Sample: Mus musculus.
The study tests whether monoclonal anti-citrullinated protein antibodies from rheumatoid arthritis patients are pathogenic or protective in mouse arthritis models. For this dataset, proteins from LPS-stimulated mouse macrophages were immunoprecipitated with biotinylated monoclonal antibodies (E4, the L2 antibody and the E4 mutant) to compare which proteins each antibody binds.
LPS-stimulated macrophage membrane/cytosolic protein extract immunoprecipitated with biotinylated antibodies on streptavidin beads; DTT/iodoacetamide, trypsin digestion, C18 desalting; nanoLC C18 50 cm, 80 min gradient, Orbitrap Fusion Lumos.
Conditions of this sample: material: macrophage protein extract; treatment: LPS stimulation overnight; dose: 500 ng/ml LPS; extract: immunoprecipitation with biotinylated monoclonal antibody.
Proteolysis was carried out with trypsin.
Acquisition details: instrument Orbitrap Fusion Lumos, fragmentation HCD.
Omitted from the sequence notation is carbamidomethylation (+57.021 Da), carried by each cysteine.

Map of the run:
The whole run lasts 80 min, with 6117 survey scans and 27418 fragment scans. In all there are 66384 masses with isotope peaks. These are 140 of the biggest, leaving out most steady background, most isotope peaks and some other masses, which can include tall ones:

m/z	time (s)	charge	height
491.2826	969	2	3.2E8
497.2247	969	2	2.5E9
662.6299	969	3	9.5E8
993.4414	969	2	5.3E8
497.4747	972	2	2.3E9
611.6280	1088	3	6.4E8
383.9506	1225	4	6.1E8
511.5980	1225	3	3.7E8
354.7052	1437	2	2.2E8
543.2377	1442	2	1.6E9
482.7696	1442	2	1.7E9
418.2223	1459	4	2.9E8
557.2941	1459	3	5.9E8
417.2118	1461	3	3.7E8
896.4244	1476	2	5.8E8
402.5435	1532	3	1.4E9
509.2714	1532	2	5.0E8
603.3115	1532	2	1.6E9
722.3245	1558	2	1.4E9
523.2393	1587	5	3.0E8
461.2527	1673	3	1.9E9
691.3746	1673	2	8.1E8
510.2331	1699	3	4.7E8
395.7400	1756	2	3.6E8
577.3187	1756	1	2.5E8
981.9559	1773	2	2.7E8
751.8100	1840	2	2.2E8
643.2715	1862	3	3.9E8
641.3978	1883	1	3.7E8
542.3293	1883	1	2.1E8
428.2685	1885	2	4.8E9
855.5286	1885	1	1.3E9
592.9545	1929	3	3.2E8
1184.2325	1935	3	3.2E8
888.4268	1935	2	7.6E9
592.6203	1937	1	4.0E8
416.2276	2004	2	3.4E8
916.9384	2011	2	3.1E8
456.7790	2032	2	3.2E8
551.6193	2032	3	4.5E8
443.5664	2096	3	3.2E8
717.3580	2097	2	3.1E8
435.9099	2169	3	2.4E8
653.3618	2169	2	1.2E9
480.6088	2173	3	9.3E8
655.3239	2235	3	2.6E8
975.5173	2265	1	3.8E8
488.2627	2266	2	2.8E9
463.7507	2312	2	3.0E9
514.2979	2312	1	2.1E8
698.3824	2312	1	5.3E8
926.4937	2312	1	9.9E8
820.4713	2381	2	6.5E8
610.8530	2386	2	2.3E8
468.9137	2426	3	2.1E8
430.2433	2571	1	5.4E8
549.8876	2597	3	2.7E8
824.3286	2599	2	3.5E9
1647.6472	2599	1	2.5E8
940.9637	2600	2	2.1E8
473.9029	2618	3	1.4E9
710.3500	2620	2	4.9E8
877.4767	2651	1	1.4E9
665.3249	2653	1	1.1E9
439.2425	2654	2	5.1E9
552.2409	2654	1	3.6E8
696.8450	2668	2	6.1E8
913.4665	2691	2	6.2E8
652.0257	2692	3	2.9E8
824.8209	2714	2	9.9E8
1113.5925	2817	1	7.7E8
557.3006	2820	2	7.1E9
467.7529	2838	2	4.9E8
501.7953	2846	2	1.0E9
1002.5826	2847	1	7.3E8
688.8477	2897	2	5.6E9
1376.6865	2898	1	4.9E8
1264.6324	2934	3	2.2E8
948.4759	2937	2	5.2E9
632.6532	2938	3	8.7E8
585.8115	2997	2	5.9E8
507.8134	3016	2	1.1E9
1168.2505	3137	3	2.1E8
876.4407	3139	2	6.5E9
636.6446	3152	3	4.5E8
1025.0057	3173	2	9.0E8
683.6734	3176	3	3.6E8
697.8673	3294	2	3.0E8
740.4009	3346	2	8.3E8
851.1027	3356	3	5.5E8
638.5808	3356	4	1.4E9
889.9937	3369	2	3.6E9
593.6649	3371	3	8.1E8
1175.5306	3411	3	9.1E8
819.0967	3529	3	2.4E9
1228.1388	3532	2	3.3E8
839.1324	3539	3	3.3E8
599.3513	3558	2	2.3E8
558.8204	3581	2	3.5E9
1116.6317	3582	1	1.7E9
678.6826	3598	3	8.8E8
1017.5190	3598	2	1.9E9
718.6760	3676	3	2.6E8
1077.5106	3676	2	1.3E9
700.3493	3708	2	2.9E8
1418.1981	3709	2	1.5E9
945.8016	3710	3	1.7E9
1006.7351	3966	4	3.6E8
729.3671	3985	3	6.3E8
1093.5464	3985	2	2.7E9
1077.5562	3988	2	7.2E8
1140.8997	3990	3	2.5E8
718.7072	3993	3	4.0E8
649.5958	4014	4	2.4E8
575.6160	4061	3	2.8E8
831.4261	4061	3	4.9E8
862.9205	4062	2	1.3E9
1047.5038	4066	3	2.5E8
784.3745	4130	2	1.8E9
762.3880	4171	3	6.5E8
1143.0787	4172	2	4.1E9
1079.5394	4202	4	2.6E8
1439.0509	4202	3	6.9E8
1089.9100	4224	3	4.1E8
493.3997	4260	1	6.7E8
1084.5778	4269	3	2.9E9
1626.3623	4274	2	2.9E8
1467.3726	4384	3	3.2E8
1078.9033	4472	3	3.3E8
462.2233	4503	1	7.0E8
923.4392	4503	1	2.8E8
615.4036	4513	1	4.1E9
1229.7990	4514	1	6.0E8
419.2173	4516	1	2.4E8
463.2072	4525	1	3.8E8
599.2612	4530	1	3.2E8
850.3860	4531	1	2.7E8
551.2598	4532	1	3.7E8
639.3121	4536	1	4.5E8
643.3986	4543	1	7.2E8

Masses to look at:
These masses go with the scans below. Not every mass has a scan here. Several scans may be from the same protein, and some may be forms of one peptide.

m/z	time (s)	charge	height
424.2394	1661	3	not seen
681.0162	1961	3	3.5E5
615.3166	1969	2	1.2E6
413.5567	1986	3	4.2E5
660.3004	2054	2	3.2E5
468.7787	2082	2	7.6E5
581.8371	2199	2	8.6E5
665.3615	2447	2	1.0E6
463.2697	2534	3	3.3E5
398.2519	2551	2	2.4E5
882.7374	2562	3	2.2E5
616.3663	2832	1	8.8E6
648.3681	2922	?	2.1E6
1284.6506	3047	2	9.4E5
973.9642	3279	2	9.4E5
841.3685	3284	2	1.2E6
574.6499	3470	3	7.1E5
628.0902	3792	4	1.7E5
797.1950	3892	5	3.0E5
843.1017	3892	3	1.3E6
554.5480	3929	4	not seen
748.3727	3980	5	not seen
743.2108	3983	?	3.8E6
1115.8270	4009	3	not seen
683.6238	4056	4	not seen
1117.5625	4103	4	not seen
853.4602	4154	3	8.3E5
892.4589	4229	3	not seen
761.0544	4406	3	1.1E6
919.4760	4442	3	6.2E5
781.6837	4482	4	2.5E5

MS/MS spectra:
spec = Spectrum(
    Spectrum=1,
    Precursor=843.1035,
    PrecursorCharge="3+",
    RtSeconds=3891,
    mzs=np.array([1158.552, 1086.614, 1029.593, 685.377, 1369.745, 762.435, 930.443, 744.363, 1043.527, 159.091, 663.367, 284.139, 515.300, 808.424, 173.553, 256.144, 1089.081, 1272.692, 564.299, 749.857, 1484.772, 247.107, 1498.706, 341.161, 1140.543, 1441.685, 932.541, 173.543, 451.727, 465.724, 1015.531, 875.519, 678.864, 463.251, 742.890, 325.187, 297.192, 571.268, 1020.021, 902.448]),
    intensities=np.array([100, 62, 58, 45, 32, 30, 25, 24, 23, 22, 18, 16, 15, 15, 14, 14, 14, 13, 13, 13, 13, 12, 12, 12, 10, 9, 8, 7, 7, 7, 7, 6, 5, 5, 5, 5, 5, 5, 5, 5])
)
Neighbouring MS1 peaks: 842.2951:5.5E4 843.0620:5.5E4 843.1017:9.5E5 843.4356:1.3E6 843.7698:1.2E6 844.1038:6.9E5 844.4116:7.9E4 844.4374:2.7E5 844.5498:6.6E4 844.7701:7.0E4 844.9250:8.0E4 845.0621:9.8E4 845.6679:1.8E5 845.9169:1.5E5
Best match: DLFIATYQAFPPMPNPPRPPTR as its M+1 isotope, 50%
From: Beta-arrestin-2 (Arrb2, Q91YI4), if the peptide is right
Marked peaks: 678.864 (y12²⁺); 1020.021 (b18-H2O²⁺)

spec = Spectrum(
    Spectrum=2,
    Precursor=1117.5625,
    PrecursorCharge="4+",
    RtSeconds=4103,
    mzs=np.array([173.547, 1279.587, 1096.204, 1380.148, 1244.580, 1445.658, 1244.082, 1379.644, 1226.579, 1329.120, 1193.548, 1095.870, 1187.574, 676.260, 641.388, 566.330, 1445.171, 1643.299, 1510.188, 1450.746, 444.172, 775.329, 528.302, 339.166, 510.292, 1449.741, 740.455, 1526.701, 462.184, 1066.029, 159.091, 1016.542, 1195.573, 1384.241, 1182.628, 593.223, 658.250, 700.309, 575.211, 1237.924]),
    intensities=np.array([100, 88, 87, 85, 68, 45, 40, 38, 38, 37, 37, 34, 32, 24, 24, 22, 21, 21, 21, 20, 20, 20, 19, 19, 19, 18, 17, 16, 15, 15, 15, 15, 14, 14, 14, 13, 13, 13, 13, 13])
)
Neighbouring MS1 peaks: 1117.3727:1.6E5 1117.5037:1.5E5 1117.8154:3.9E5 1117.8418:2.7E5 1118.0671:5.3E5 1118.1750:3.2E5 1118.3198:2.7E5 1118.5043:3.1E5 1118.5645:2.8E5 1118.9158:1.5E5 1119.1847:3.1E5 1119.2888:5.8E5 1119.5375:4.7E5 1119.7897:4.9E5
Best match: AEITLLVQGQEPPGFWDVLGGEPSEIKNHVPDDFWPPQPK, 60%
From: Protein flightless-1 homolog (Flii, Q9JJ28), if the peptide is right
Marked peaks: 159.091 (immonium W); 510.292 (b5-H2O); 528.302 (b5); 566.330 (y5); 641.388 (b6); 700.309 (internal PPGFWD); 740.455 (b7); 1066.029 (y18²⁺); 1095.870 (y29³⁺); 1096.204 (y29³⁺ iso1); 1182.628 (b11); 1187.574 (y21²⁺); 1226.579 (y10); 1643.299 (y29²⁺)

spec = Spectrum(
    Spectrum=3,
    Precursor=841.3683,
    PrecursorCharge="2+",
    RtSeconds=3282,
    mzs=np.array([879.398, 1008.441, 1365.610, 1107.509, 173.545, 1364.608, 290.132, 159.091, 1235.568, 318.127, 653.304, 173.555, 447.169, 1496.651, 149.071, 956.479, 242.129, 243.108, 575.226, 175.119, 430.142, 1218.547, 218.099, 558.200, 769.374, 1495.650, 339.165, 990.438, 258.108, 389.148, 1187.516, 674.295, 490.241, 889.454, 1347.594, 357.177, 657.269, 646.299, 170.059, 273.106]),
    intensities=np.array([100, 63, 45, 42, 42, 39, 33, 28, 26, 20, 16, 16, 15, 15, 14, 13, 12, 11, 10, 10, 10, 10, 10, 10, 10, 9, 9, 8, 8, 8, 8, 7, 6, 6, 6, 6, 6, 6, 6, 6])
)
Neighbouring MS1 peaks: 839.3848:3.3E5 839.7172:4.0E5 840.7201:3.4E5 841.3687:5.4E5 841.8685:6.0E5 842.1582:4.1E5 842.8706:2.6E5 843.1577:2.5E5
Best match: WMEQVEPEYWER, 99%
From: H-2 class I histocompatibility antigen, K-K alpha chain (H2-K1, P04223)
Marked peaks: 159.091 (immonium W); 175.119 (y1); 258.108 (internal EQ); 290.132 (a2); 318.127 (b2); 339.165 (internal EQV-H2O); 357.177 (internal EQV); 389.148 (internal MEQ); 447.169 (b3); 490.241 (y3); 558.200 (b4-NH3); 575.226 (b4); 646.299 (a5); 653.304 (y4); 657.269 (b5-NH3); 674.295 (b5); 879.398 (y6); 990.438 (y7-H2O); 1008.441 (y7); 1107.509 (y8); 1218.547 (y9-NH3); 1235.568 (y9); 1347.594 (y10-NH3); 1364.608 (y10); 1365.610 (y10 iso1); 1495.650 (y11); 1496.651 (y11 iso1)

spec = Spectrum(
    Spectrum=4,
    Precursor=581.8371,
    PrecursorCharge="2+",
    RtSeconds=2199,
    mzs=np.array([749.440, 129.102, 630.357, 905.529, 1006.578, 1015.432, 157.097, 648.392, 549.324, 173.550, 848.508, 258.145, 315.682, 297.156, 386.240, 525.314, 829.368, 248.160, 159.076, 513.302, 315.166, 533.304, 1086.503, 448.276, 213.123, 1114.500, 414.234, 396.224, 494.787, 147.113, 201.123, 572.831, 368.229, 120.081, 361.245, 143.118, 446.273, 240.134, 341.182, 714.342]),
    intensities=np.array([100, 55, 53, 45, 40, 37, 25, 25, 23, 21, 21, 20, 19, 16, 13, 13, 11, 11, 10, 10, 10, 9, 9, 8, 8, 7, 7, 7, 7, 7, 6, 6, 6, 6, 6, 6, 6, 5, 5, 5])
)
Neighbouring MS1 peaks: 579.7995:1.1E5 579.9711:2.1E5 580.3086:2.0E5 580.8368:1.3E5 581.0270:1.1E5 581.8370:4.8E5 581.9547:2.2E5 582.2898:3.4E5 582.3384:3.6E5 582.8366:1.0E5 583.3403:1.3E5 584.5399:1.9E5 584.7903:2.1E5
Best match: GVTGVTVTSITK, 99%
From: 3'-5' exoribonuclease HELZ2 (Helz2, E9QAM5)
Marked peaks: 129.102 (a2); 147.113 (y1); 157.097 (b2); 159.076 (internal TG); 201.123 (internal VT); 240.134 (b3-H2O); 248.160 (y2); 258.145 (b3); 297.156 (b4-H2O); 315.166 (b4); 361.245 (y3); 386.240 (a5); 396.224 (b5-H2O); 414.234 (b5); 448.276 (y4); 494.787 (y10-H2O²⁺); 549.324 (y5); 572.831 (precursor-H2O²⁺); 648.392 (y6); 749.440 (y7); 848.508 (y8); 905.529 (y9); 1006.578 (y10)

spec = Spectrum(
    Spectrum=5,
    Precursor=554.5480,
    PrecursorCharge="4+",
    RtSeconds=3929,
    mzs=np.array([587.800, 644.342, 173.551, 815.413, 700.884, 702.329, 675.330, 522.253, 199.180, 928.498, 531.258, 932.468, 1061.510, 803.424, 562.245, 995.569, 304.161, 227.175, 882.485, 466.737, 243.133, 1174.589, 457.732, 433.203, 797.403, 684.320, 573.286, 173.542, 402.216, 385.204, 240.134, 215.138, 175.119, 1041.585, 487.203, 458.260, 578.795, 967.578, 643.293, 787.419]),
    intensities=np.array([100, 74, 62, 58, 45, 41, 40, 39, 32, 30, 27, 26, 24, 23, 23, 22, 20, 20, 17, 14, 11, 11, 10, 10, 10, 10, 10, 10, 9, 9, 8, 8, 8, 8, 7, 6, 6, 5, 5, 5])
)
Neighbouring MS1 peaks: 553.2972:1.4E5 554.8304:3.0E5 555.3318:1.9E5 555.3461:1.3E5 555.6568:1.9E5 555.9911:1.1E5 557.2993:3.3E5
Best match: SKLEDEILLLEEKLEEER, 99%
From: Melanoma inhibitory activity protein 2 (Mia2, Q91ZV0)
Marked peaks: 175.119 (y1); 199.180 (internal IL-CO); 215.138 (internal LE-CO); 227.175 (internal IL); 243.133 (internal LE); 304.161 (y2); 402.216 (y6²⁺); 433.203 (y3); 457.732 (y7-H2O²⁺); 458.260 (b4); 466.737 (y7²⁺); 487.203 (internal LEDE); 522.253 (y8-H2O²⁺); 531.258 (y8²⁺); 562.245 (y4); 573.286 (b5); 578.795 (y9-H2O²⁺); 587.800 (y9²⁺); 644.342 (y10²⁺); 675.330 (y5); 684.320 (b6-H2O); 700.884 (y11²⁺); 702.329 (b6); 787.419 (a7); 797.403 (b7-H2O); 803.424 (y6); 815.413 (b7); 928.498 (b8); 932.468 (y7); 1041.585 (b9); 1061.510 (y8); 1174.589 (y9)

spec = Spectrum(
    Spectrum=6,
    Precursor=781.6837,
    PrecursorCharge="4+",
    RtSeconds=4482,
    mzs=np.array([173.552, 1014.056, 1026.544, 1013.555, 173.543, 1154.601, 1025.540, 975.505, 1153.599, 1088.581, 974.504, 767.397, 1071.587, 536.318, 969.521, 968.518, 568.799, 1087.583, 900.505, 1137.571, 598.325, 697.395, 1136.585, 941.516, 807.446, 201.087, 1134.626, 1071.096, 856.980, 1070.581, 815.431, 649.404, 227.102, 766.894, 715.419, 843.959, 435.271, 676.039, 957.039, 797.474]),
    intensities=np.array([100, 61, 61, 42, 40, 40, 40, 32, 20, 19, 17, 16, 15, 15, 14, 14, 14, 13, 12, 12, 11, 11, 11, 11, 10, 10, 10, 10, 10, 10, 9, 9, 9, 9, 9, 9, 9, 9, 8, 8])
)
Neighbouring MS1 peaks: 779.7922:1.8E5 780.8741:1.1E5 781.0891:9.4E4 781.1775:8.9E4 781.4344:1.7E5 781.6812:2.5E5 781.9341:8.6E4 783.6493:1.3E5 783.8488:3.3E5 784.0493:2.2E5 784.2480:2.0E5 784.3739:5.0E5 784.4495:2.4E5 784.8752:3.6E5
Best match: QPIYIVMELVQGGDFLTFLRTEGARLR as its M+1 isotope, 50%; alternatively QPIYIVMELVQ(+0.98)GGDFLTFLRTEGARLR, 10%
From: Tyrosine-protein kinase Fes/Fps (Fes, P16879), if the peptide is right
Marked peaks for the first candidate: 536.318 (y9²⁺); 598.325 (b5-NH3); 697.395 (b6-NH3); 941.516 (y8-NH3); 974.504 (b8); 975.505 (b8 iso1); 1087.583 (b9); 1088.581 (b9 iso1)

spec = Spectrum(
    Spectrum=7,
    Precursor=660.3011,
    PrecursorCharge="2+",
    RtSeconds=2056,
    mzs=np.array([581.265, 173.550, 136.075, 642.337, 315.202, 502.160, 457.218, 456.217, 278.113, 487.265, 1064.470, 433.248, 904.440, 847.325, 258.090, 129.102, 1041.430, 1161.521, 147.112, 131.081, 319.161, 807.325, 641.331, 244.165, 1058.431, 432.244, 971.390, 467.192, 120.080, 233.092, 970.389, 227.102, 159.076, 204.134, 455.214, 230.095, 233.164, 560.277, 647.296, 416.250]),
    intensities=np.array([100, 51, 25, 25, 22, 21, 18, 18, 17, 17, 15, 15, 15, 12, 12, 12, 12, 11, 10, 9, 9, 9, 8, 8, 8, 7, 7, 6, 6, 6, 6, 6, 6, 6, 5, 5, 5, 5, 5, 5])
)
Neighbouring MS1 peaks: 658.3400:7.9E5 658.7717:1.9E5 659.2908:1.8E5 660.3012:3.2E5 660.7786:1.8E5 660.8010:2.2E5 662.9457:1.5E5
Best match: SAPCEDPFTPAK, 99%
From: Nuclear pore complex protein Nup153 (Nup153, E9Q3G8)
Marked peaks: 120.080 (immonium F); 129.102 (y1-H2O); 131.081 (a2); 147.112 (y1); 159.076 (b2); 315.202 (y3); 416.250 (y4); 502.160 (internal PCED); 581.265 (y10²⁺); 904.440 (y8); 1064.470 (y9); 1161.521 (y10)

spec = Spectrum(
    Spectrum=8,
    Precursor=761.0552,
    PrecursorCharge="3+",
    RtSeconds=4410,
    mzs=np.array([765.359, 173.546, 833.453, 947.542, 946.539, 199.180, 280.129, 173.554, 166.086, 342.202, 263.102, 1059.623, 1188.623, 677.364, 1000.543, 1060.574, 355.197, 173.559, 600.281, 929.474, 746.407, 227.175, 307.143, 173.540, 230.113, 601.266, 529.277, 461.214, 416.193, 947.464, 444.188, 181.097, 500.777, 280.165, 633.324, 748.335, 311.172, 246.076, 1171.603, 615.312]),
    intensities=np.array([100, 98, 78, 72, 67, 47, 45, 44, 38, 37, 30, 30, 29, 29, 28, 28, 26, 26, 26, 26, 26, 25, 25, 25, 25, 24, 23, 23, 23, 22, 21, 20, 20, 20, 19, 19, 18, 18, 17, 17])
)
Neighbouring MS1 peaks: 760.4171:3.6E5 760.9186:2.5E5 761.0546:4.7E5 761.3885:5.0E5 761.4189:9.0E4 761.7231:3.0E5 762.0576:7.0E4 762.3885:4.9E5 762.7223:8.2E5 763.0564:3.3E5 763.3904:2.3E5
Best match: LLDFGSLSNLQVTQPTVGMNF, 99%
From: Small ribosomal subunit protein eS17 (Rps17, P63276)
Marked peaks: 166.086 (y1); 199.180 (a2); 227.175 (b2); 230.113 (internal TQ); 263.102 (y2-NH3); 280.129 (y2); 342.202 (b3); 355.197 (internal PTVG); 600.281 (internal PTVGMN); 615.312 (b6-H2O); 633.324 (b6); 746.407 (b7); 748.335 (y7-NH3); 765.359 (y7); 929.474 (b9-H2O); 1060.574 (b10); 1171.603 (b11-NH3); 1188.623 (b11)

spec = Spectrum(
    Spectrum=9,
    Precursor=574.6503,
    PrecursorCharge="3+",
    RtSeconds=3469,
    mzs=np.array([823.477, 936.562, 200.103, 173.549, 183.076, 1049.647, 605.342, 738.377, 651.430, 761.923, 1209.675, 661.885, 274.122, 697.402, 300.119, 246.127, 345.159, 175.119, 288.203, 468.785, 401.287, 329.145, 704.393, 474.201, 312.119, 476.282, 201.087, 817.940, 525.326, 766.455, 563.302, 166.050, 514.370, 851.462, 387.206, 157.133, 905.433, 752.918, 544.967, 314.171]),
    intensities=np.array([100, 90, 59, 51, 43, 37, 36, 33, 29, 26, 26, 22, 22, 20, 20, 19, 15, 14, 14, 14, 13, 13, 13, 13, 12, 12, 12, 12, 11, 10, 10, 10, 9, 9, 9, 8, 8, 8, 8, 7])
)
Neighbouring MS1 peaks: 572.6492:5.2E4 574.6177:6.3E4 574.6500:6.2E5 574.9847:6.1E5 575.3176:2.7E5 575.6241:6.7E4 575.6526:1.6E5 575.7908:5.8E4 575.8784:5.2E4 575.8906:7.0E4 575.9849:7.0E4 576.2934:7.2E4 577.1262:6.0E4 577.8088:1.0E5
Best match: AQEALCIIGDHLLLR, 99%
From: 3'-5' exoribonuclease HELZ2 (Helz2, E9QAM5)
Marked peaks: 175.119 (y1); 183.076 (b2-NH3); 200.103 (b2); 201.087 (internal EA); 246.127 (internal LC-CO); 274.122 (internal LC); 288.203 (y2); 312.119 (b3-NH3); 314.171 (internal EAL); 329.145 (b3); 345.159 (internal ALC); 387.206 (internal LCI); 401.287 (y3); 468.785 (y8²⁺); 474.201 (internal EALC); 514.370 (y4); 525.326 (y9²⁺); 605.342 (y10²⁺); 651.430 (y5); 661.885 (y11²⁺); 697.402 (y12²⁺); 752.918 (y13-H2O²⁺); 761.923 (y13²⁺); 766.455 (y6); 823.477 (y7); 936.562 (y8); 1049.647 (y9); 1209.675 (y10)

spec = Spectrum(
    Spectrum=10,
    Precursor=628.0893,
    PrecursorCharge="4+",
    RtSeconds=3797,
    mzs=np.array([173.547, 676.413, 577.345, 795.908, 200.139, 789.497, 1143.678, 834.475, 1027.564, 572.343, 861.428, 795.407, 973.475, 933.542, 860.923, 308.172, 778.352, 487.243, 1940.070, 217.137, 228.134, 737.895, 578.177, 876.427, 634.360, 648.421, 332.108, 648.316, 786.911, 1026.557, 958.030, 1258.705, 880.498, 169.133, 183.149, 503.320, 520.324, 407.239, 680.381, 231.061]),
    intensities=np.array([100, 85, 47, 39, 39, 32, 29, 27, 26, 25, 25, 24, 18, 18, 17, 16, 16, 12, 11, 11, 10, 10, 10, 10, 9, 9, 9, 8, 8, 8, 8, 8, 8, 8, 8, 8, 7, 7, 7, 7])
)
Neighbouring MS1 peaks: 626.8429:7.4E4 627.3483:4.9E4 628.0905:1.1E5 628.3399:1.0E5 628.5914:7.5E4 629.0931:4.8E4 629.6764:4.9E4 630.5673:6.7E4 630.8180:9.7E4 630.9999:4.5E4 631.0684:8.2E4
Best match: VHAVIGVLMDDTDPLVTVMKVEK, 99%
From: 26S proteasome regulatory subunit 4 (Psmc1, P62192)
Marked peaks: 231.061 (internal DD); 308.172 (b3); 332.108 (internal DDT); 407.239 (b4); 503.320 (y4); 520.324 (b5); 572.343 (y10²⁺); 577.345 (b6); 634.360 (y5); 648.421 (a7); 676.413 (b7); 680.381 (y12²⁺); 737.895 (y13²⁺); 789.497 (b8); 795.407 (y14²⁺); 795.908 (y14²⁺ iso1); 834.475 (y7); 860.923 (y15²⁺); 861.428 (y15²⁺ iso1); 933.542 (y8); 1143.678 (y10); 1258.705 (y11)

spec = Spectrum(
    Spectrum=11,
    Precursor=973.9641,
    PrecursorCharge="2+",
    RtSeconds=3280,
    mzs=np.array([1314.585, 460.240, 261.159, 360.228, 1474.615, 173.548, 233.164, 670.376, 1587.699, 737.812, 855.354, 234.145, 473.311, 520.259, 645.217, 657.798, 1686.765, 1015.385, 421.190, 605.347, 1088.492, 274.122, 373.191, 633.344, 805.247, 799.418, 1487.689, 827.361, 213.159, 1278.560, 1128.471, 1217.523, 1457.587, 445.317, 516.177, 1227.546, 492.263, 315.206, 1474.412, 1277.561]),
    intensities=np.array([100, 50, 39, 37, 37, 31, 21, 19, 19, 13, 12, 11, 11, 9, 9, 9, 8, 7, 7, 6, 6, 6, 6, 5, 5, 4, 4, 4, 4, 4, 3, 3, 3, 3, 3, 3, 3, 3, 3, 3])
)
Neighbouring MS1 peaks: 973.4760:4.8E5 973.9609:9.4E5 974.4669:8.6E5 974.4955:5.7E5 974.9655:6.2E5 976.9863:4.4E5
Best match: FIVLCPECEEPIPESK, 99%
From: XIAP-associated factor 1 (Xaf1, Q5NBU8)
Marked peaks: 213.159 (internal IV); 233.164 (a2); 234.145 (y2); 261.159 (b2); 274.122 (internal LC); 360.228 (b3); 373.191 (internal VLC); 445.317 (a4); 460.240 (y4); 473.311 (b4); 516.177 (internal PECE); 605.347 (a5); 633.344 (b5); 645.217 (internal PECEE); 657.798 (y11²⁺); 670.376 (y6); 737.812 (y12²⁺); 799.418 (y7); 1088.492 (y9); 1217.523 (y10); 1277.561 (b10); 1278.560 (b10 iso1); 1314.585 (y11); 1457.587 (y12-NH3); 1474.615 (y12); 1487.689 (b12); 1587.699 (y13); 1686.765 (y14)

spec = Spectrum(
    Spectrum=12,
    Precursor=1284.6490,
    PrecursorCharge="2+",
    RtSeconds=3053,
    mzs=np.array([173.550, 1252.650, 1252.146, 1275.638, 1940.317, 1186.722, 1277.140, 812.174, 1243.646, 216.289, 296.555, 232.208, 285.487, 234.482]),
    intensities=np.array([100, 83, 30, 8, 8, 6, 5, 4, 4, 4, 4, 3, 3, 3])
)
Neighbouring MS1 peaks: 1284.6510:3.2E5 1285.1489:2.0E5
Best match: no reliable match

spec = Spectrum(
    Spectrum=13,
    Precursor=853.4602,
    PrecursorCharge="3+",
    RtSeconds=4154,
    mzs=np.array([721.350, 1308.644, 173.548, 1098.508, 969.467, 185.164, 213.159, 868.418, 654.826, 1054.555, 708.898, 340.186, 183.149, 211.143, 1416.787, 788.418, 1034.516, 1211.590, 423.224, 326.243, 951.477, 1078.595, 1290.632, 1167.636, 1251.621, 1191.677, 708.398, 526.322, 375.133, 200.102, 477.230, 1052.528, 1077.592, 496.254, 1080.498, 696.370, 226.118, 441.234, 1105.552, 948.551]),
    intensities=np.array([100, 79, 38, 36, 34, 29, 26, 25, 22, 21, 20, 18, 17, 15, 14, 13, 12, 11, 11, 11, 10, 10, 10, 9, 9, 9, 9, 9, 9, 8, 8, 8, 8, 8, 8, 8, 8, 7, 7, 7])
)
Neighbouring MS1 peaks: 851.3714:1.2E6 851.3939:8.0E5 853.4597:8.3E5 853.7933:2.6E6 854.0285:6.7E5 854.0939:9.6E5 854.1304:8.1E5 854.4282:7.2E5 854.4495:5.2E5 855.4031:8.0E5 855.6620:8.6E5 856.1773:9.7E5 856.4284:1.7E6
Best match: MDQALLLIHNELLGTSLTVYWK, 60%
From: Heparan-alpha-glucosaminide N-acetyltransferase (Hgsnat, Q3UDW8), if the peptide is right
Marked peaks: 375.133 (b3); 496.254 (y3); 696.370 (y5); 1054.555 (y9); 1167.636 (y10)
Likely interfering peptide: VILAEFDYTAQPLETFPFDQSK, charge 3, m/z 853.76; its peaks: 213.159 (b2); 326.243 (b3); 477.230 (y4); 526.322 (b5); 721.350 (y6); 788.418 (b7); 868.418 (y7); 951.477 (b8); 969.467 (y8); 1052.528 (b9); 1098.508 (y9); 1211.590 (y10); 1251.621 (b11); 1308.644 (y11)

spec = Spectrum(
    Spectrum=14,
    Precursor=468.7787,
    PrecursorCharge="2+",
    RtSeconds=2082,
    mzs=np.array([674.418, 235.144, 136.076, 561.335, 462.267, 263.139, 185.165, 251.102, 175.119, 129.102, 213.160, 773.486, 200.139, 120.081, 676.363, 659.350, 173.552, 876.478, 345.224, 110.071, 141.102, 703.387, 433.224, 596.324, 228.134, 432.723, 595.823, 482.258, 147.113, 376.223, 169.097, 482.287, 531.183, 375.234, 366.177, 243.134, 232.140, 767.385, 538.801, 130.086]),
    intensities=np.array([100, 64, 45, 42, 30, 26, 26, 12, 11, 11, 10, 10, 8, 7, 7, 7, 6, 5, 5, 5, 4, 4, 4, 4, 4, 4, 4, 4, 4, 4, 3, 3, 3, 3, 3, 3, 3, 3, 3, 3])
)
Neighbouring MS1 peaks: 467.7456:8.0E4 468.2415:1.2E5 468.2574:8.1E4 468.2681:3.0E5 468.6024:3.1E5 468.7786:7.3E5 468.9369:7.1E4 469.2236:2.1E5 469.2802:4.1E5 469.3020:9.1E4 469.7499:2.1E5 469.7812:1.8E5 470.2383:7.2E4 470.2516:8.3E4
Best match: YVIVSTVR, 99%
From: 3'-5' exoribonuclease HELZ2 (Helz2, E9QAM5)
Marked peaks: 136.076 (immonium Y); 175.119 (y1); 185.165 (internal VI-CO); 213.160 (internal VI); 235.144 (a2); 263.139 (b2); 375.234 (y3); 376.223 (b3); 462.267 (y4); 561.335 (y5); 674.418 (y6); 773.486 (y7)

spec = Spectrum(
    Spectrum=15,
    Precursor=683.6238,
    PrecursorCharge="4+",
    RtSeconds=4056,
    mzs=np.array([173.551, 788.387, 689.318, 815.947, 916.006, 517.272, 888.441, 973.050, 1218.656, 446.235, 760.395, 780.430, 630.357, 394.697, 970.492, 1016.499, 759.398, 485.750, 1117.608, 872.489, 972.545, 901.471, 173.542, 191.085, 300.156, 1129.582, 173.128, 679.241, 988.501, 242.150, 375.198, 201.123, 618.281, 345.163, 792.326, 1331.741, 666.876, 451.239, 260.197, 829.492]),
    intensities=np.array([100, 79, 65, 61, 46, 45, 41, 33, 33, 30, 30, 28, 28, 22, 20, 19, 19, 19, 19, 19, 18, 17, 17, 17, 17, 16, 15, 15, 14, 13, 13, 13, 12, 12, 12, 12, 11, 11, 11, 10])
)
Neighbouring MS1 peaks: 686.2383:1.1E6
Best match: RPFGCAVLSIADLLTGETKDDLVLK, 90%
From: Dedicator of cytokinesis protein 4 (Dock4, P59764)
Marked peaks: 173.128 (internal LS-CO); 201.123 (internal LS); 260.197 (y2); 300.156 (internal IAD); 345.163 (b6²⁺); 394.697 (b7²⁺); 451.239 (b8²⁺); 485.750 (b9-H2O²⁺); 618.281 (b5); 689.318 (b6); 760.395 (a7); 780.430 (y14²⁺); 788.387 (b7); 815.947 (y15²⁺); 872.489 (y16²⁺); 901.471 (b8); 916.006 (y17²⁺); 970.492 (b9-H2O); 972.545 (y18²⁺); 973.050 (y18²⁺ iso1); 988.501 (b9); 1117.608 (y10); 1218.656 (y11); 1331.741 (y12)

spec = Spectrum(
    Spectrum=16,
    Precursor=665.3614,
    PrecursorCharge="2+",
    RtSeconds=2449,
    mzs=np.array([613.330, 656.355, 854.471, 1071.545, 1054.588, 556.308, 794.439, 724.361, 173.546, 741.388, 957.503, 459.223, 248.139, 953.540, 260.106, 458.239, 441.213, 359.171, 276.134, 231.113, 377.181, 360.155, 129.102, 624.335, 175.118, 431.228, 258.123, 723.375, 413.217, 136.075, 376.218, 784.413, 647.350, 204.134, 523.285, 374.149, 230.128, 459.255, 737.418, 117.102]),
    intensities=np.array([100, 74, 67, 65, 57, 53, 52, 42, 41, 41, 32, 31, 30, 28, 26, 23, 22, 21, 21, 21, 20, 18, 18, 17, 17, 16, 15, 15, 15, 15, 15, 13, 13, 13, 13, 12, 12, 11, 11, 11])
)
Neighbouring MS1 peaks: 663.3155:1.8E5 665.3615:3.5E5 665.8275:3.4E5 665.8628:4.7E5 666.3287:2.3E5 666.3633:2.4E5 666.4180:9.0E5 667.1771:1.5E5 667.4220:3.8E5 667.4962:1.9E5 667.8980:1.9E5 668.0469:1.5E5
Best match: QFTVIQGPPGTGK, 99%
From: 3'-5' exoribonuclease HELZ2 (Helz2, E9QAM5)
Marked peaks: 129.102 (y1-H2O); 204.134 (y2); 248.139 (a2); 258.123 (b2-H2O); 276.134 (b2); 359.171 (b3-H2O); 360.155 (b3-NH3); 377.181 (b3); 458.239 (b4-H2O); 459.223 (b4-NH3); 459.255 (y5); 556.308 (y6); 613.330 (y7); 656.355 (precursor-H2O²⁺); 723.375 (y8-H2O); 724.361 (y8-NH3); 741.388 (y8); 854.471 (y9); 953.540 (y10); 1054.588 (y11)

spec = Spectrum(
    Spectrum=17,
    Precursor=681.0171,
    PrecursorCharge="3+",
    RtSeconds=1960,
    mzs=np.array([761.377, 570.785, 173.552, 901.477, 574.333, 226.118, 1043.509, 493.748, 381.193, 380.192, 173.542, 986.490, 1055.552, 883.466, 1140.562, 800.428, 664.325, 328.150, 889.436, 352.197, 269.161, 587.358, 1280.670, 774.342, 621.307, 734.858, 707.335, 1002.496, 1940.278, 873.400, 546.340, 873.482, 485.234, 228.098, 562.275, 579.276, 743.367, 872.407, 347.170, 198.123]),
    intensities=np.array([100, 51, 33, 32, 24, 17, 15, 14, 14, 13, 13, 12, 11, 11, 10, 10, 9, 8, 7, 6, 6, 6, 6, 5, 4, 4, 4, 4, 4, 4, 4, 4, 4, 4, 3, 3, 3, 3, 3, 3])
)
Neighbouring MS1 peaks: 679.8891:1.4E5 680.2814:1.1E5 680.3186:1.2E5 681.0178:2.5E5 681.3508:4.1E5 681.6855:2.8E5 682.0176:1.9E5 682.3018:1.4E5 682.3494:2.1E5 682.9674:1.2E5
Best match: KVQFAPETPGPQPSAETTR, 90%
From: Beta-arrestin-2 (Arrb2, Q91YI4)
Marked peaks: 198.123 (internal PQ-CO); 226.118 (internal PQ); 328.150 (internal PET); 347.170 (internal QFA); 380.192 (internal PGPQ); 381.193 (y7²⁺); 485.234 (y9-NH3²⁺); 493.748 (y9²⁺); 546.340 (a5); 562.275 (y11-NH3²⁺); 570.785 (y11²⁺); 574.333 (b5); 579.276 (internal PETPGP); 621.307 (y12²⁺); 664.325 (y6); 743.367 (y7-H2O); 761.377 (y7); 800.428 (b7); 872.407 (y8-NH3); 873.482 (a8); 883.466 (b8-H2O); 889.436 (y8); 901.477 (b8); 986.490 (y9); 1043.509 (y10); 1055.552 (b10); 1140.562 (y11); 1280.670 (b12)

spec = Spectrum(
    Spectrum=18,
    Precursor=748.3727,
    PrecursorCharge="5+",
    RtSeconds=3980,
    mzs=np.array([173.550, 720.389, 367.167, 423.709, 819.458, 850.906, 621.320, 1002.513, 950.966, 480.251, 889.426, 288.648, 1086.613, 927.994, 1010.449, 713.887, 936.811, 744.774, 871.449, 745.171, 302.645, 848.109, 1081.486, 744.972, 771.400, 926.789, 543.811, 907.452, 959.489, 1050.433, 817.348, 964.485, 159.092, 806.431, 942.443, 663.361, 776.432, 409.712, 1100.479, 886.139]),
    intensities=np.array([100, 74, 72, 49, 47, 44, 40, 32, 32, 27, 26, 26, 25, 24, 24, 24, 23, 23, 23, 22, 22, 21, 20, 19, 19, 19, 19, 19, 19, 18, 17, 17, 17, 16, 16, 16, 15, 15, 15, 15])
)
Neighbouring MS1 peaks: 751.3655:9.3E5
Best match: HLESHELLLDCYDKEIMDILNEHLLDKLCK as its M+1 isotope, 90%
From: WASH complex subunit 4 (Washc4, Q3UMB9)
Marked peaks: 302.645 (b5²⁺); 367.167 (b6²⁺); 423.709 (b7²⁺); 480.251 (b8²⁺); 744.774 (precursor-NH3⁵⁺); 744.972 (precursor-NH3⁵⁺ iso1); 745.171 (precursor-NH3⁵⁺ iso2); 776.432 (y6); 871.449 (y14²⁺); 926.789 (y22³⁺); 927.994 (y15²⁺); 959.489 (b8); 964.485 (y23³⁺)

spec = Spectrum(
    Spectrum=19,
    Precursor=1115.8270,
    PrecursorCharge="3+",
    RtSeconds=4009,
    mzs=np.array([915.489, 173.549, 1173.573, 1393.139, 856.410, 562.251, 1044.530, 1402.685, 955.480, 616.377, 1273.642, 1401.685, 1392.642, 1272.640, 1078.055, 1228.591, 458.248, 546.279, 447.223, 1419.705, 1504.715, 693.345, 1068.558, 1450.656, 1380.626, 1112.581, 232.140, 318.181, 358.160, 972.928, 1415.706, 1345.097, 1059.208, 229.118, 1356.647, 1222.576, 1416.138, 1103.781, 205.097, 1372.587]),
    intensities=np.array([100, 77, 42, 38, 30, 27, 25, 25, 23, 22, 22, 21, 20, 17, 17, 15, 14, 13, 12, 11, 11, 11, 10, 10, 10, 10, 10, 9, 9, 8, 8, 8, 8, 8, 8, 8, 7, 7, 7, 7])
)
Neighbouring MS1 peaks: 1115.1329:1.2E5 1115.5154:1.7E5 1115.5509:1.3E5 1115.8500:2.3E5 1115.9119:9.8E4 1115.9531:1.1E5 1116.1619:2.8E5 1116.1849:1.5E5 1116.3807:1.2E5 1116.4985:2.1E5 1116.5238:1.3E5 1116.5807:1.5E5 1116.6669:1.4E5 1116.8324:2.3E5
Best match: EGEEAAAEAEEKQPEEDFQCIVYFWQGR, 90%
From: Protein flightless-1 homolog (Flii, Q9JJ28)
Marked peaks: 232.140 (y2); 546.279 (y4); 693.345 (y5); 856.410 (y6); 955.480 (y7); 1068.558 (y8); 1228.591 (y9); 1356.647 (y10); 1372.587 (b13)

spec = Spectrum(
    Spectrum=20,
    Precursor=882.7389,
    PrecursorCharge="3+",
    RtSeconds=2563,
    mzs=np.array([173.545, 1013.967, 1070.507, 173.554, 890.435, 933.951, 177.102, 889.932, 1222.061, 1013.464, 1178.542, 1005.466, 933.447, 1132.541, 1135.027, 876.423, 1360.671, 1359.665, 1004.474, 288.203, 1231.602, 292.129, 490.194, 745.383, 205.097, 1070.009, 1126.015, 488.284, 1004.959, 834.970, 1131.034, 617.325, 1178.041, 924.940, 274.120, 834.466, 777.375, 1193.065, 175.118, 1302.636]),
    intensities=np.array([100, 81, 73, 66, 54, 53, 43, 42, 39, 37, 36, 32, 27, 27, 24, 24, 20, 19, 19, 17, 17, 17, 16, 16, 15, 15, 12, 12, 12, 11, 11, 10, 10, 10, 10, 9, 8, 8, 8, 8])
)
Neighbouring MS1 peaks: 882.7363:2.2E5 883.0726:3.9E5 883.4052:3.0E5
Best match: GFSSELCSPQGHGAVQQMQEAELR, 99%
From: Tyrosine-protein kinase Fes/Fps (Fes, P16879)
Marked peaks: 175.118 (y1); 177.102 (a2); 205.097 (b2); 274.120 (b3-H2O); 288.203 (y2); 292.129 (b3); 488.284 (y4); 490.194 (b5-H2O); 617.325 (y5); 745.383 (y6); 777.375 (y14²⁺); 876.423 (y7); 889.932 (y16²⁺); 890.435 (y16²⁺ iso1); 924.940 (y17-NH3²⁺); 933.447 (y17²⁺); 933.951 (y17²⁺ iso1); 1004.474 (y8); 1004.959 (y18-NH3²⁺); 1013.464 (y18²⁺); 1013.967 (y18²⁺ iso1); 1070.009 (y19²⁺); 1126.015 (y20-NH3²⁺); 1132.541 (y9); 1178.041 (y21²⁺); 1231.602 (y10); 1302.636 (y11); 1359.665 (y12); 1360.671 (y12 iso1)

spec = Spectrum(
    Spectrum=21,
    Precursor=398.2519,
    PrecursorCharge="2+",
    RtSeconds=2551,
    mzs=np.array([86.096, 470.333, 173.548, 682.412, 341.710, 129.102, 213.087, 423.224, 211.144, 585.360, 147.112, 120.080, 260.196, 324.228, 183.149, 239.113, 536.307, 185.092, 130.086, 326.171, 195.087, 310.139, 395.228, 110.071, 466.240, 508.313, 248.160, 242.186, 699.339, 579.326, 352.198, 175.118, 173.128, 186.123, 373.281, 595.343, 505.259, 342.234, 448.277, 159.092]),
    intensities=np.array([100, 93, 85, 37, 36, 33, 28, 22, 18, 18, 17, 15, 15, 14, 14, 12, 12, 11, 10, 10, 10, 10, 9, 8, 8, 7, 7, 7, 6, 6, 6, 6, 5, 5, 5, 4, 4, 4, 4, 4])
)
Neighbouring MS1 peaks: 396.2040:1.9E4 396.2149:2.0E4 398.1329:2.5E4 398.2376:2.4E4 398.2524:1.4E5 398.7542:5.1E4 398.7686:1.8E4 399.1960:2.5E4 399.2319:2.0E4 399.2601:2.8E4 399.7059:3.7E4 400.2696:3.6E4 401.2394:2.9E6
Best match: LPDPLLK, 99%
From: Lysosomal acid lipase/cholesteryl ester hydrolase (Lipa, Q9Z0M5)
Marked peaks: 86.096 (immonium L/I); 129.102 (y1-H2O); 130.086 (y1-NH3); 147.112 (y1); 183.149 (a2); 185.092 (internal PD-CO); 211.144 (b2); 213.087 (internal PD); 242.186 (y2-H2O); 260.196 (y2); 310.139 (internal PDP); 324.228 (internal PLL); 326.171 (b3); 341.710 (y6²⁺); 373.281 (y3); 395.228 (a4); 423.224 (b4); 470.333 (y4); 508.313 (a5); 536.307 (b5); 585.360 (y5); 682.412 (y6)

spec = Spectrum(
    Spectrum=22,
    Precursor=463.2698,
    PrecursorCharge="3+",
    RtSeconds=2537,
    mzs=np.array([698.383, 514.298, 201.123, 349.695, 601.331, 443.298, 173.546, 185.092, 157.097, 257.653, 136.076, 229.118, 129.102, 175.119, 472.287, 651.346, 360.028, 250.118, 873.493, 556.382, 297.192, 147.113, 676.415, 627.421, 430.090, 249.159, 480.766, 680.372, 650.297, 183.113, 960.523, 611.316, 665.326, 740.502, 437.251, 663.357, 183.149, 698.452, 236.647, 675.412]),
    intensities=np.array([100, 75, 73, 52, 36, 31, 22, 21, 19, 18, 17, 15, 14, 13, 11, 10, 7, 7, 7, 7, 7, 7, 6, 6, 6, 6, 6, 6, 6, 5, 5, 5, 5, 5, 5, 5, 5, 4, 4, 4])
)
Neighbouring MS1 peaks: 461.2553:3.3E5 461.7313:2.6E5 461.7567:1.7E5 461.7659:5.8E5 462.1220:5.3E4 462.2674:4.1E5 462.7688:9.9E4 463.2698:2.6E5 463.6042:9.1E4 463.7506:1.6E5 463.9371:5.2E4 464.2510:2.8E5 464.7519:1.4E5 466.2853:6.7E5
Best match: NYQLELALPAKK, 90%
From: Antiviral innate immune response receptor RIG-I (Rigi, Q6Q899)
Marked peaks: 129.102 (y1-H2O); 136.076 (immonium Y); 147.113 (y1); 250.118 (a2); 443.298 (y4); 556.382 (y5); 627.421 (y6); 740.502 (y7)

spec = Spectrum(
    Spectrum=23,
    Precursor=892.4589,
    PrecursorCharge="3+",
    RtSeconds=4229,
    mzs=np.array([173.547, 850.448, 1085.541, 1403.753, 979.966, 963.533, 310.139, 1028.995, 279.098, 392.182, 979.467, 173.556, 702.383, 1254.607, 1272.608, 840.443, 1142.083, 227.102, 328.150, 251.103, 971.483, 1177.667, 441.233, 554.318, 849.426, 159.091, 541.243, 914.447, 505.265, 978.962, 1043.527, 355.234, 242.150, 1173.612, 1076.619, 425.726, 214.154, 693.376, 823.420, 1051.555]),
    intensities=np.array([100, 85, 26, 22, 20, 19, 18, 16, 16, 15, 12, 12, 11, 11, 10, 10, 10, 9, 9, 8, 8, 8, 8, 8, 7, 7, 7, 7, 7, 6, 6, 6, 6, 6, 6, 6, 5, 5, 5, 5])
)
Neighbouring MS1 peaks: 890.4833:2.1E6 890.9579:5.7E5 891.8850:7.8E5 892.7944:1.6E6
Best match: QILIDEAGMATEPETLIPLVCFSK, 90%
From: 3'-5' exoribonuclease HELZ2 (Helz2, E9QAM5)
Marked peaks: 214.154 (a2); 227.102 (internal EP); 242.150 (b2); 310.139 (internal TEP-H2O); 328.150 (internal TEP); 355.234 (b3); 425.726 (y7²⁺); 441.233 (internal PETL); 541.243 (y4); 554.318 (internal PETLI); 693.376 (y12-H2O²⁺); 702.383 (y12²⁺); 823.420 (b8-NH3); 840.443 (b8); 850.448 (y7); 963.533 (y8); 971.483 (b9); 1076.619 (y9); 1177.667 (y10); 1254.607 (b12-H2O); 1272.608 (b12); 1403.753 (y12)

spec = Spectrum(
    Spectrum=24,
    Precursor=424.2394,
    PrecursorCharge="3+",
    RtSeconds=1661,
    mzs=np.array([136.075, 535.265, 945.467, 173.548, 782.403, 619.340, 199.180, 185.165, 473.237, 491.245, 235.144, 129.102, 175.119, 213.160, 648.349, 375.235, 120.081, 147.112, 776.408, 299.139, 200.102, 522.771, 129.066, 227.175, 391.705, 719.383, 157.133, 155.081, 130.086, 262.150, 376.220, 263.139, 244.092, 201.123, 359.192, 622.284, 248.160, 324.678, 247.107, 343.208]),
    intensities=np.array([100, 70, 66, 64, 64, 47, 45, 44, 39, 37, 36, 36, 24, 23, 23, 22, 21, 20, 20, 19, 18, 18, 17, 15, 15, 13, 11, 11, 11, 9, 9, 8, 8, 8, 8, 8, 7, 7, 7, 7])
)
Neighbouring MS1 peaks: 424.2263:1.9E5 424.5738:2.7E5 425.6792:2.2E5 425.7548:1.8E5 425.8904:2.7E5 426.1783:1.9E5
Best match: ILVYYKDQTK, 99%
From: Heparan-alpha-glucosaminide N-acetyltransferase (Hgsnat, Q3UDW8)
Marked peaks: 129.102 (y1-H2O); 130.086 (y1-NH3); 136.075 (immonium Y); 147.112 (y1); 185.165 (internal LV-CO); 199.180 (a2); 213.160 (internal LV); 227.175 (b2); 235.144 (internal VY-CO); 244.092 (internal DQ); 248.160 (y2); 263.139 (internal VY); 359.192 (y3-NH3); 376.220 (y3); 391.705 (y6²⁺); 473.237 (y7²⁺); 491.245 (y4); 522.771 (y8²⁺); 619.340 (y5); 782.403 (y6); 945.467 (y7)

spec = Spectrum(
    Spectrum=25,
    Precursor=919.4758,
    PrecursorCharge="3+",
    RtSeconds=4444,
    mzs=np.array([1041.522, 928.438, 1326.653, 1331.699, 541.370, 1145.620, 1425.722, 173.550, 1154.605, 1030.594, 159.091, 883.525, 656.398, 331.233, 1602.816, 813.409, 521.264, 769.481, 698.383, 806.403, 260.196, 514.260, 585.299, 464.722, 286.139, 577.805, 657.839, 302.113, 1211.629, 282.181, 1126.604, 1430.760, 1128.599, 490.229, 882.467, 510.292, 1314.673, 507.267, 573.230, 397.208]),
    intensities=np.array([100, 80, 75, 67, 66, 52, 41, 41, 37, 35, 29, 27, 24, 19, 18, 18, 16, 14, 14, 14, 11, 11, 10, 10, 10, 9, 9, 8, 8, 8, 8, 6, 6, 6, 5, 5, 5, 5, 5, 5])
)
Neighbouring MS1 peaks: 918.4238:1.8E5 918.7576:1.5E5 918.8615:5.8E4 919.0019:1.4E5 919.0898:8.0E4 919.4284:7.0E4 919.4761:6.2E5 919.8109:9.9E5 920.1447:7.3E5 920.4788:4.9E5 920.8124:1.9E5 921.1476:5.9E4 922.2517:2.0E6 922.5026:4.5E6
Best match: RIEDALDDLIGDVWDFNLDPIALK, 99%
From: WASH complex subunit 4 (Washc4, Q3UMB9)
Marked peaks: 159.091 (immonium W); 260.196 (y2); 282.181 (internal PIA); 286.139 (internal IGD); 302.113 (internal WD); 331.233 (y3); 397.208 (internal DPIA); 464.722 (b8²⁺); 490.229 (internal DFNL); 514.260 (b4); 521.264 (b9²⁺); 541.370 (y5); 577.805 (b10²⁺); 585.299 (b5); 656.398 (y6); 657.839 (y11-NH3²⁺); 698.383 (b6); 769.481 (y7); 806.403 (b14²⁺); 813.409 (b7); 883.525 (y8); 928.438 (b8); 1030.594 (y9); 1041.522 (b9); 1126.604 (a10); 1128.599 (y10-NH3); 1145.620 (y10); 1154.605 (b10); 1211.629 (b11); 1314.673 (y11-NH3); 1326.653 (b12); 1331.699 (y11); 1425.722 (b13); 1430.760 (y12); 1602.816 (y14)

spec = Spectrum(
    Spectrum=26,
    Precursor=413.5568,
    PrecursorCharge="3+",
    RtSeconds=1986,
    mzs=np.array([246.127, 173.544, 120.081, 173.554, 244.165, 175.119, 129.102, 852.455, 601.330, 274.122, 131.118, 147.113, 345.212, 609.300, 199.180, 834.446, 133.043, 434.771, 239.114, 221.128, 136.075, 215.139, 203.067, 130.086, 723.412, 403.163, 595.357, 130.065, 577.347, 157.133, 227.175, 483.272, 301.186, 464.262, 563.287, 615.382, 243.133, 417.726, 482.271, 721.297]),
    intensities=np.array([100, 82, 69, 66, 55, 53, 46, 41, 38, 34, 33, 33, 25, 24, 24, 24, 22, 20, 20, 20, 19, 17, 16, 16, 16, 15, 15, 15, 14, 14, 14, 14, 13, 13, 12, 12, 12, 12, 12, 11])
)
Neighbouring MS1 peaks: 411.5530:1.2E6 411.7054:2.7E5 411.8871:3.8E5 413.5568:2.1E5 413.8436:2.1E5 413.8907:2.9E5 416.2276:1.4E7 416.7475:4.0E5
Best match: ICLEQLHTPK, 99%
From: E3 ubiquitin-protein ligase TRIM56 (Trim56, Q80VI1)
Marked peaks: 129.102 (y1-H2O); 130.086 (y1-NH3); 133.043 (immonium C(cam)); 147.113 (y1); 244.165 (y2); 246.127 (a2); 274.122 (b2); 345.212 (y3); 403.163 (internal CLE); 417.726 (y7-H2O²⁺); 464.262 (y4-H2O); 482.271 (y4); 483.272 (y8²⁺); 563.287 (y9²⁺); 577.347 (y5-H2O); 595.357 (y5); 723.412 (y6); 834.446 (y7-H2O); 852.455 (y7)

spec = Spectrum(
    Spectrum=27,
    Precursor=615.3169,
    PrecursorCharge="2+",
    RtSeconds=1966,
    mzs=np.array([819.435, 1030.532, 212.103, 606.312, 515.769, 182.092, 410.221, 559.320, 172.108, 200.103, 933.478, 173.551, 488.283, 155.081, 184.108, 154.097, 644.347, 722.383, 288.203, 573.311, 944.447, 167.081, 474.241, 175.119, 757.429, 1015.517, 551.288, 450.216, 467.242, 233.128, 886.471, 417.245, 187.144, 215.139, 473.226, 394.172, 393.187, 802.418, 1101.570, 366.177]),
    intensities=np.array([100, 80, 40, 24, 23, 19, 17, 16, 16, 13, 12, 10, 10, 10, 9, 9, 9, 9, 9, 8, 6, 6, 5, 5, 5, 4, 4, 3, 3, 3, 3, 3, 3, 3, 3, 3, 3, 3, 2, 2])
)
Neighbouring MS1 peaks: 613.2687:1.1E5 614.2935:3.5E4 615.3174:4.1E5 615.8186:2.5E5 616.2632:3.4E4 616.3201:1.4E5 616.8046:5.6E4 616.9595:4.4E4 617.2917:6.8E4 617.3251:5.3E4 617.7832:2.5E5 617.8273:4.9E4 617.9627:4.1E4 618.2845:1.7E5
Best match: QAPNPYAAEIR, 99%
From: 3'-5' exoribonuclease HELZ2 (Helz2, E9QAM5)
Marked peaks: 172.108 (a2); 175.119 (y1); 182.092 (b2-H2O); 184.108 (internal PN-CO); 200.103 (b2); 212.103 (internal PN); 288.203 (y2); 393.187 (b4-H2O); 394.172 (b4-NH3); 410.221 (y7²⁺); 417.245 (y3); 467.242 (y8²⁺); 488.283 (y4); 515.769 (y9²⁺); 551.288 (y10²⁺); 559.320 (y5); 606.312 (precursor-H2O²⁺); 722.383 (y6); 819.435 (y7); 933.478 (y8); 1030.532 (y9); 1101.570 (y10)

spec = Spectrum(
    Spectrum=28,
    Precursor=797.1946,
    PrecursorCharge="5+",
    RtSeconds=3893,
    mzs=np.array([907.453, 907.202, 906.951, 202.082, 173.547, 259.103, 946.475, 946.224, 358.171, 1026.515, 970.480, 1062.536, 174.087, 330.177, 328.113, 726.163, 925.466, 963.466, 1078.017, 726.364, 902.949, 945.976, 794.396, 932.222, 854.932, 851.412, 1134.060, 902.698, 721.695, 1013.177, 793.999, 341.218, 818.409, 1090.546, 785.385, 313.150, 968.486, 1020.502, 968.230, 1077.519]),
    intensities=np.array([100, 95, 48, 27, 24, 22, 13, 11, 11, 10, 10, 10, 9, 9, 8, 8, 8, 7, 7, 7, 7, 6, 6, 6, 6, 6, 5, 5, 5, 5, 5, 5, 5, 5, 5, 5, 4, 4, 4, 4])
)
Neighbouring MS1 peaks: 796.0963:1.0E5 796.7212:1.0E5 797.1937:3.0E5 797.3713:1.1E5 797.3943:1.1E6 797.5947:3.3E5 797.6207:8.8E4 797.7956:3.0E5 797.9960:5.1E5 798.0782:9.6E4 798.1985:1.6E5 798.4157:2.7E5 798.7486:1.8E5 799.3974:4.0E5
Best match: NSGVPDDIFKLDDLSVLDLSHNQLTECPRELENAK, 90%
From: Protein flightless-1 homolog (Flii, Q9JJ28)
Marked peaks: 174.087 (a2); 202.082 (b2); 259.103 (b3); 328.113 (internal PDD); 330.177 (a4); 358.171 (b4); 785.385 (y13-H2O²⁺); 794.396 (y13²⁺); 818.409 (y21³⁺); 851.412 (y14²⁺); 963.466 (y16²⁺); 970.480 (y25³⁺); 1013.177 (y26³⁺); 1020.502 (b19-NH3²⁺); 1077.519 (y18²⁺); 1078.017 (y18²⁺ iso1); 1134.060 (y19²⁺)

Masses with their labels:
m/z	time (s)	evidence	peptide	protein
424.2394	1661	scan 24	ILVYYKDQTK	Hgsnat
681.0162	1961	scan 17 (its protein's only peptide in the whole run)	KVQFAPETPGPQPSAETTR	Arrb2 (rests on one peptide)
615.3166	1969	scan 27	QAPNPYAAEIR	Helz2
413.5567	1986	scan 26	ICLEQLHTPK	Trim56
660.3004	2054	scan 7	SAPCEDPFTPAK	Nup153
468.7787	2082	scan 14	YVIVSTVR	Helz2
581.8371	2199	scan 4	GVTGVTVTSITK	Helz2
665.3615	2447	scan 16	QFTVIQGPPGTGK	Helz2
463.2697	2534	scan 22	NYQLELALPAKK	Rigi
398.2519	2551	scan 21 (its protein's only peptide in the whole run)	LPDPLLK	Lipa (rests on one peptide)
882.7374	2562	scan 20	GFSSELCSPQGHGAVQQMQEAELR	Fes
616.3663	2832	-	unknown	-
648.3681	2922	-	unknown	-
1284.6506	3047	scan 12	unknown	-
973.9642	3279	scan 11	FIVLCPECEEPIPESK	Xaf1
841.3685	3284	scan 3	WMEQVEPEYWER	H2-K1
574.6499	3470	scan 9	AQEALCIIGDHLLLR	Helz2
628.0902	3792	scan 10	VHAVIGVLMDDTDPLVTVMKVEK	Psmc1
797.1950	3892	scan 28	NSGVPDDIFKLDDLSVLDLSHNQLTECPRELENAK	Flii
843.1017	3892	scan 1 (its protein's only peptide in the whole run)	DLFIATYQAFPPMPNPPRPPTR as its M+1 isotope (only a guess)	Arrb2, if the peptide is right (rests on one peptide)
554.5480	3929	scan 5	SKLEDEILLLEEKLEEER	Mia2
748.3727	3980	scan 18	HLESHELLLDCYDKEIMDILNEHLLDKLCK as its M+1 isotope	Washc4
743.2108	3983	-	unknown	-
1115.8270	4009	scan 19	EGEEAAAEAEEKQPEEDFQCIVYFWQGR	Flii
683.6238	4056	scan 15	RPFGCAVLSIADLLTGETKDDLVLK	Dock4
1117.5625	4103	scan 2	AEITLLVQGQEPPGFWDVLGGEPSEIKNHVPDDFWPPQPK (uncertain)	Flii, if the peptide is right
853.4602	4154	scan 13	MDQALLLIHNELLGTSLTVYWK (uncertain)	Hgsnat, if the peptide is right
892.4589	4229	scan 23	QILIDEAGMATEPETLIPLVCFSK	Helz2
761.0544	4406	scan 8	LLDFGSLSNLQVTQPTVGMNF	Rps17
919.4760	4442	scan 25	RIEDALDDLIGDVWDFNLDPIALK	Washc4
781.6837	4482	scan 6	QPIYIVMELVQGGDFLTFLRTEGARLR as its M+1 isotope (only a guess)	Fes, if the peptide is right

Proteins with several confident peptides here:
- Scans 4, 9, 14, 16, 23 and 27: 6 peptides of 3'-5' exoribonuclease HELZ2 (Helz2, E9QAM5). These scans cover residues 2464-2476, 2586-2596, 2653-2676, 2837-2848, 2856-2863 and 2899-2913 of its 2947 residues.
- Scans 18 and 25: 2 peptides of WASH complex subunit 4 (Washc4, Q3UMB9). These scans cover residues 44-67 and 649-678 of its 1173 residues.
- Scans 19 and 28: 2 peptides of Protein flightless-1 homolog (Flii, Q9JJ28). These scans cover residues 93-127 and 965-992 of its 1271 residues. Scan 2 may belong here too.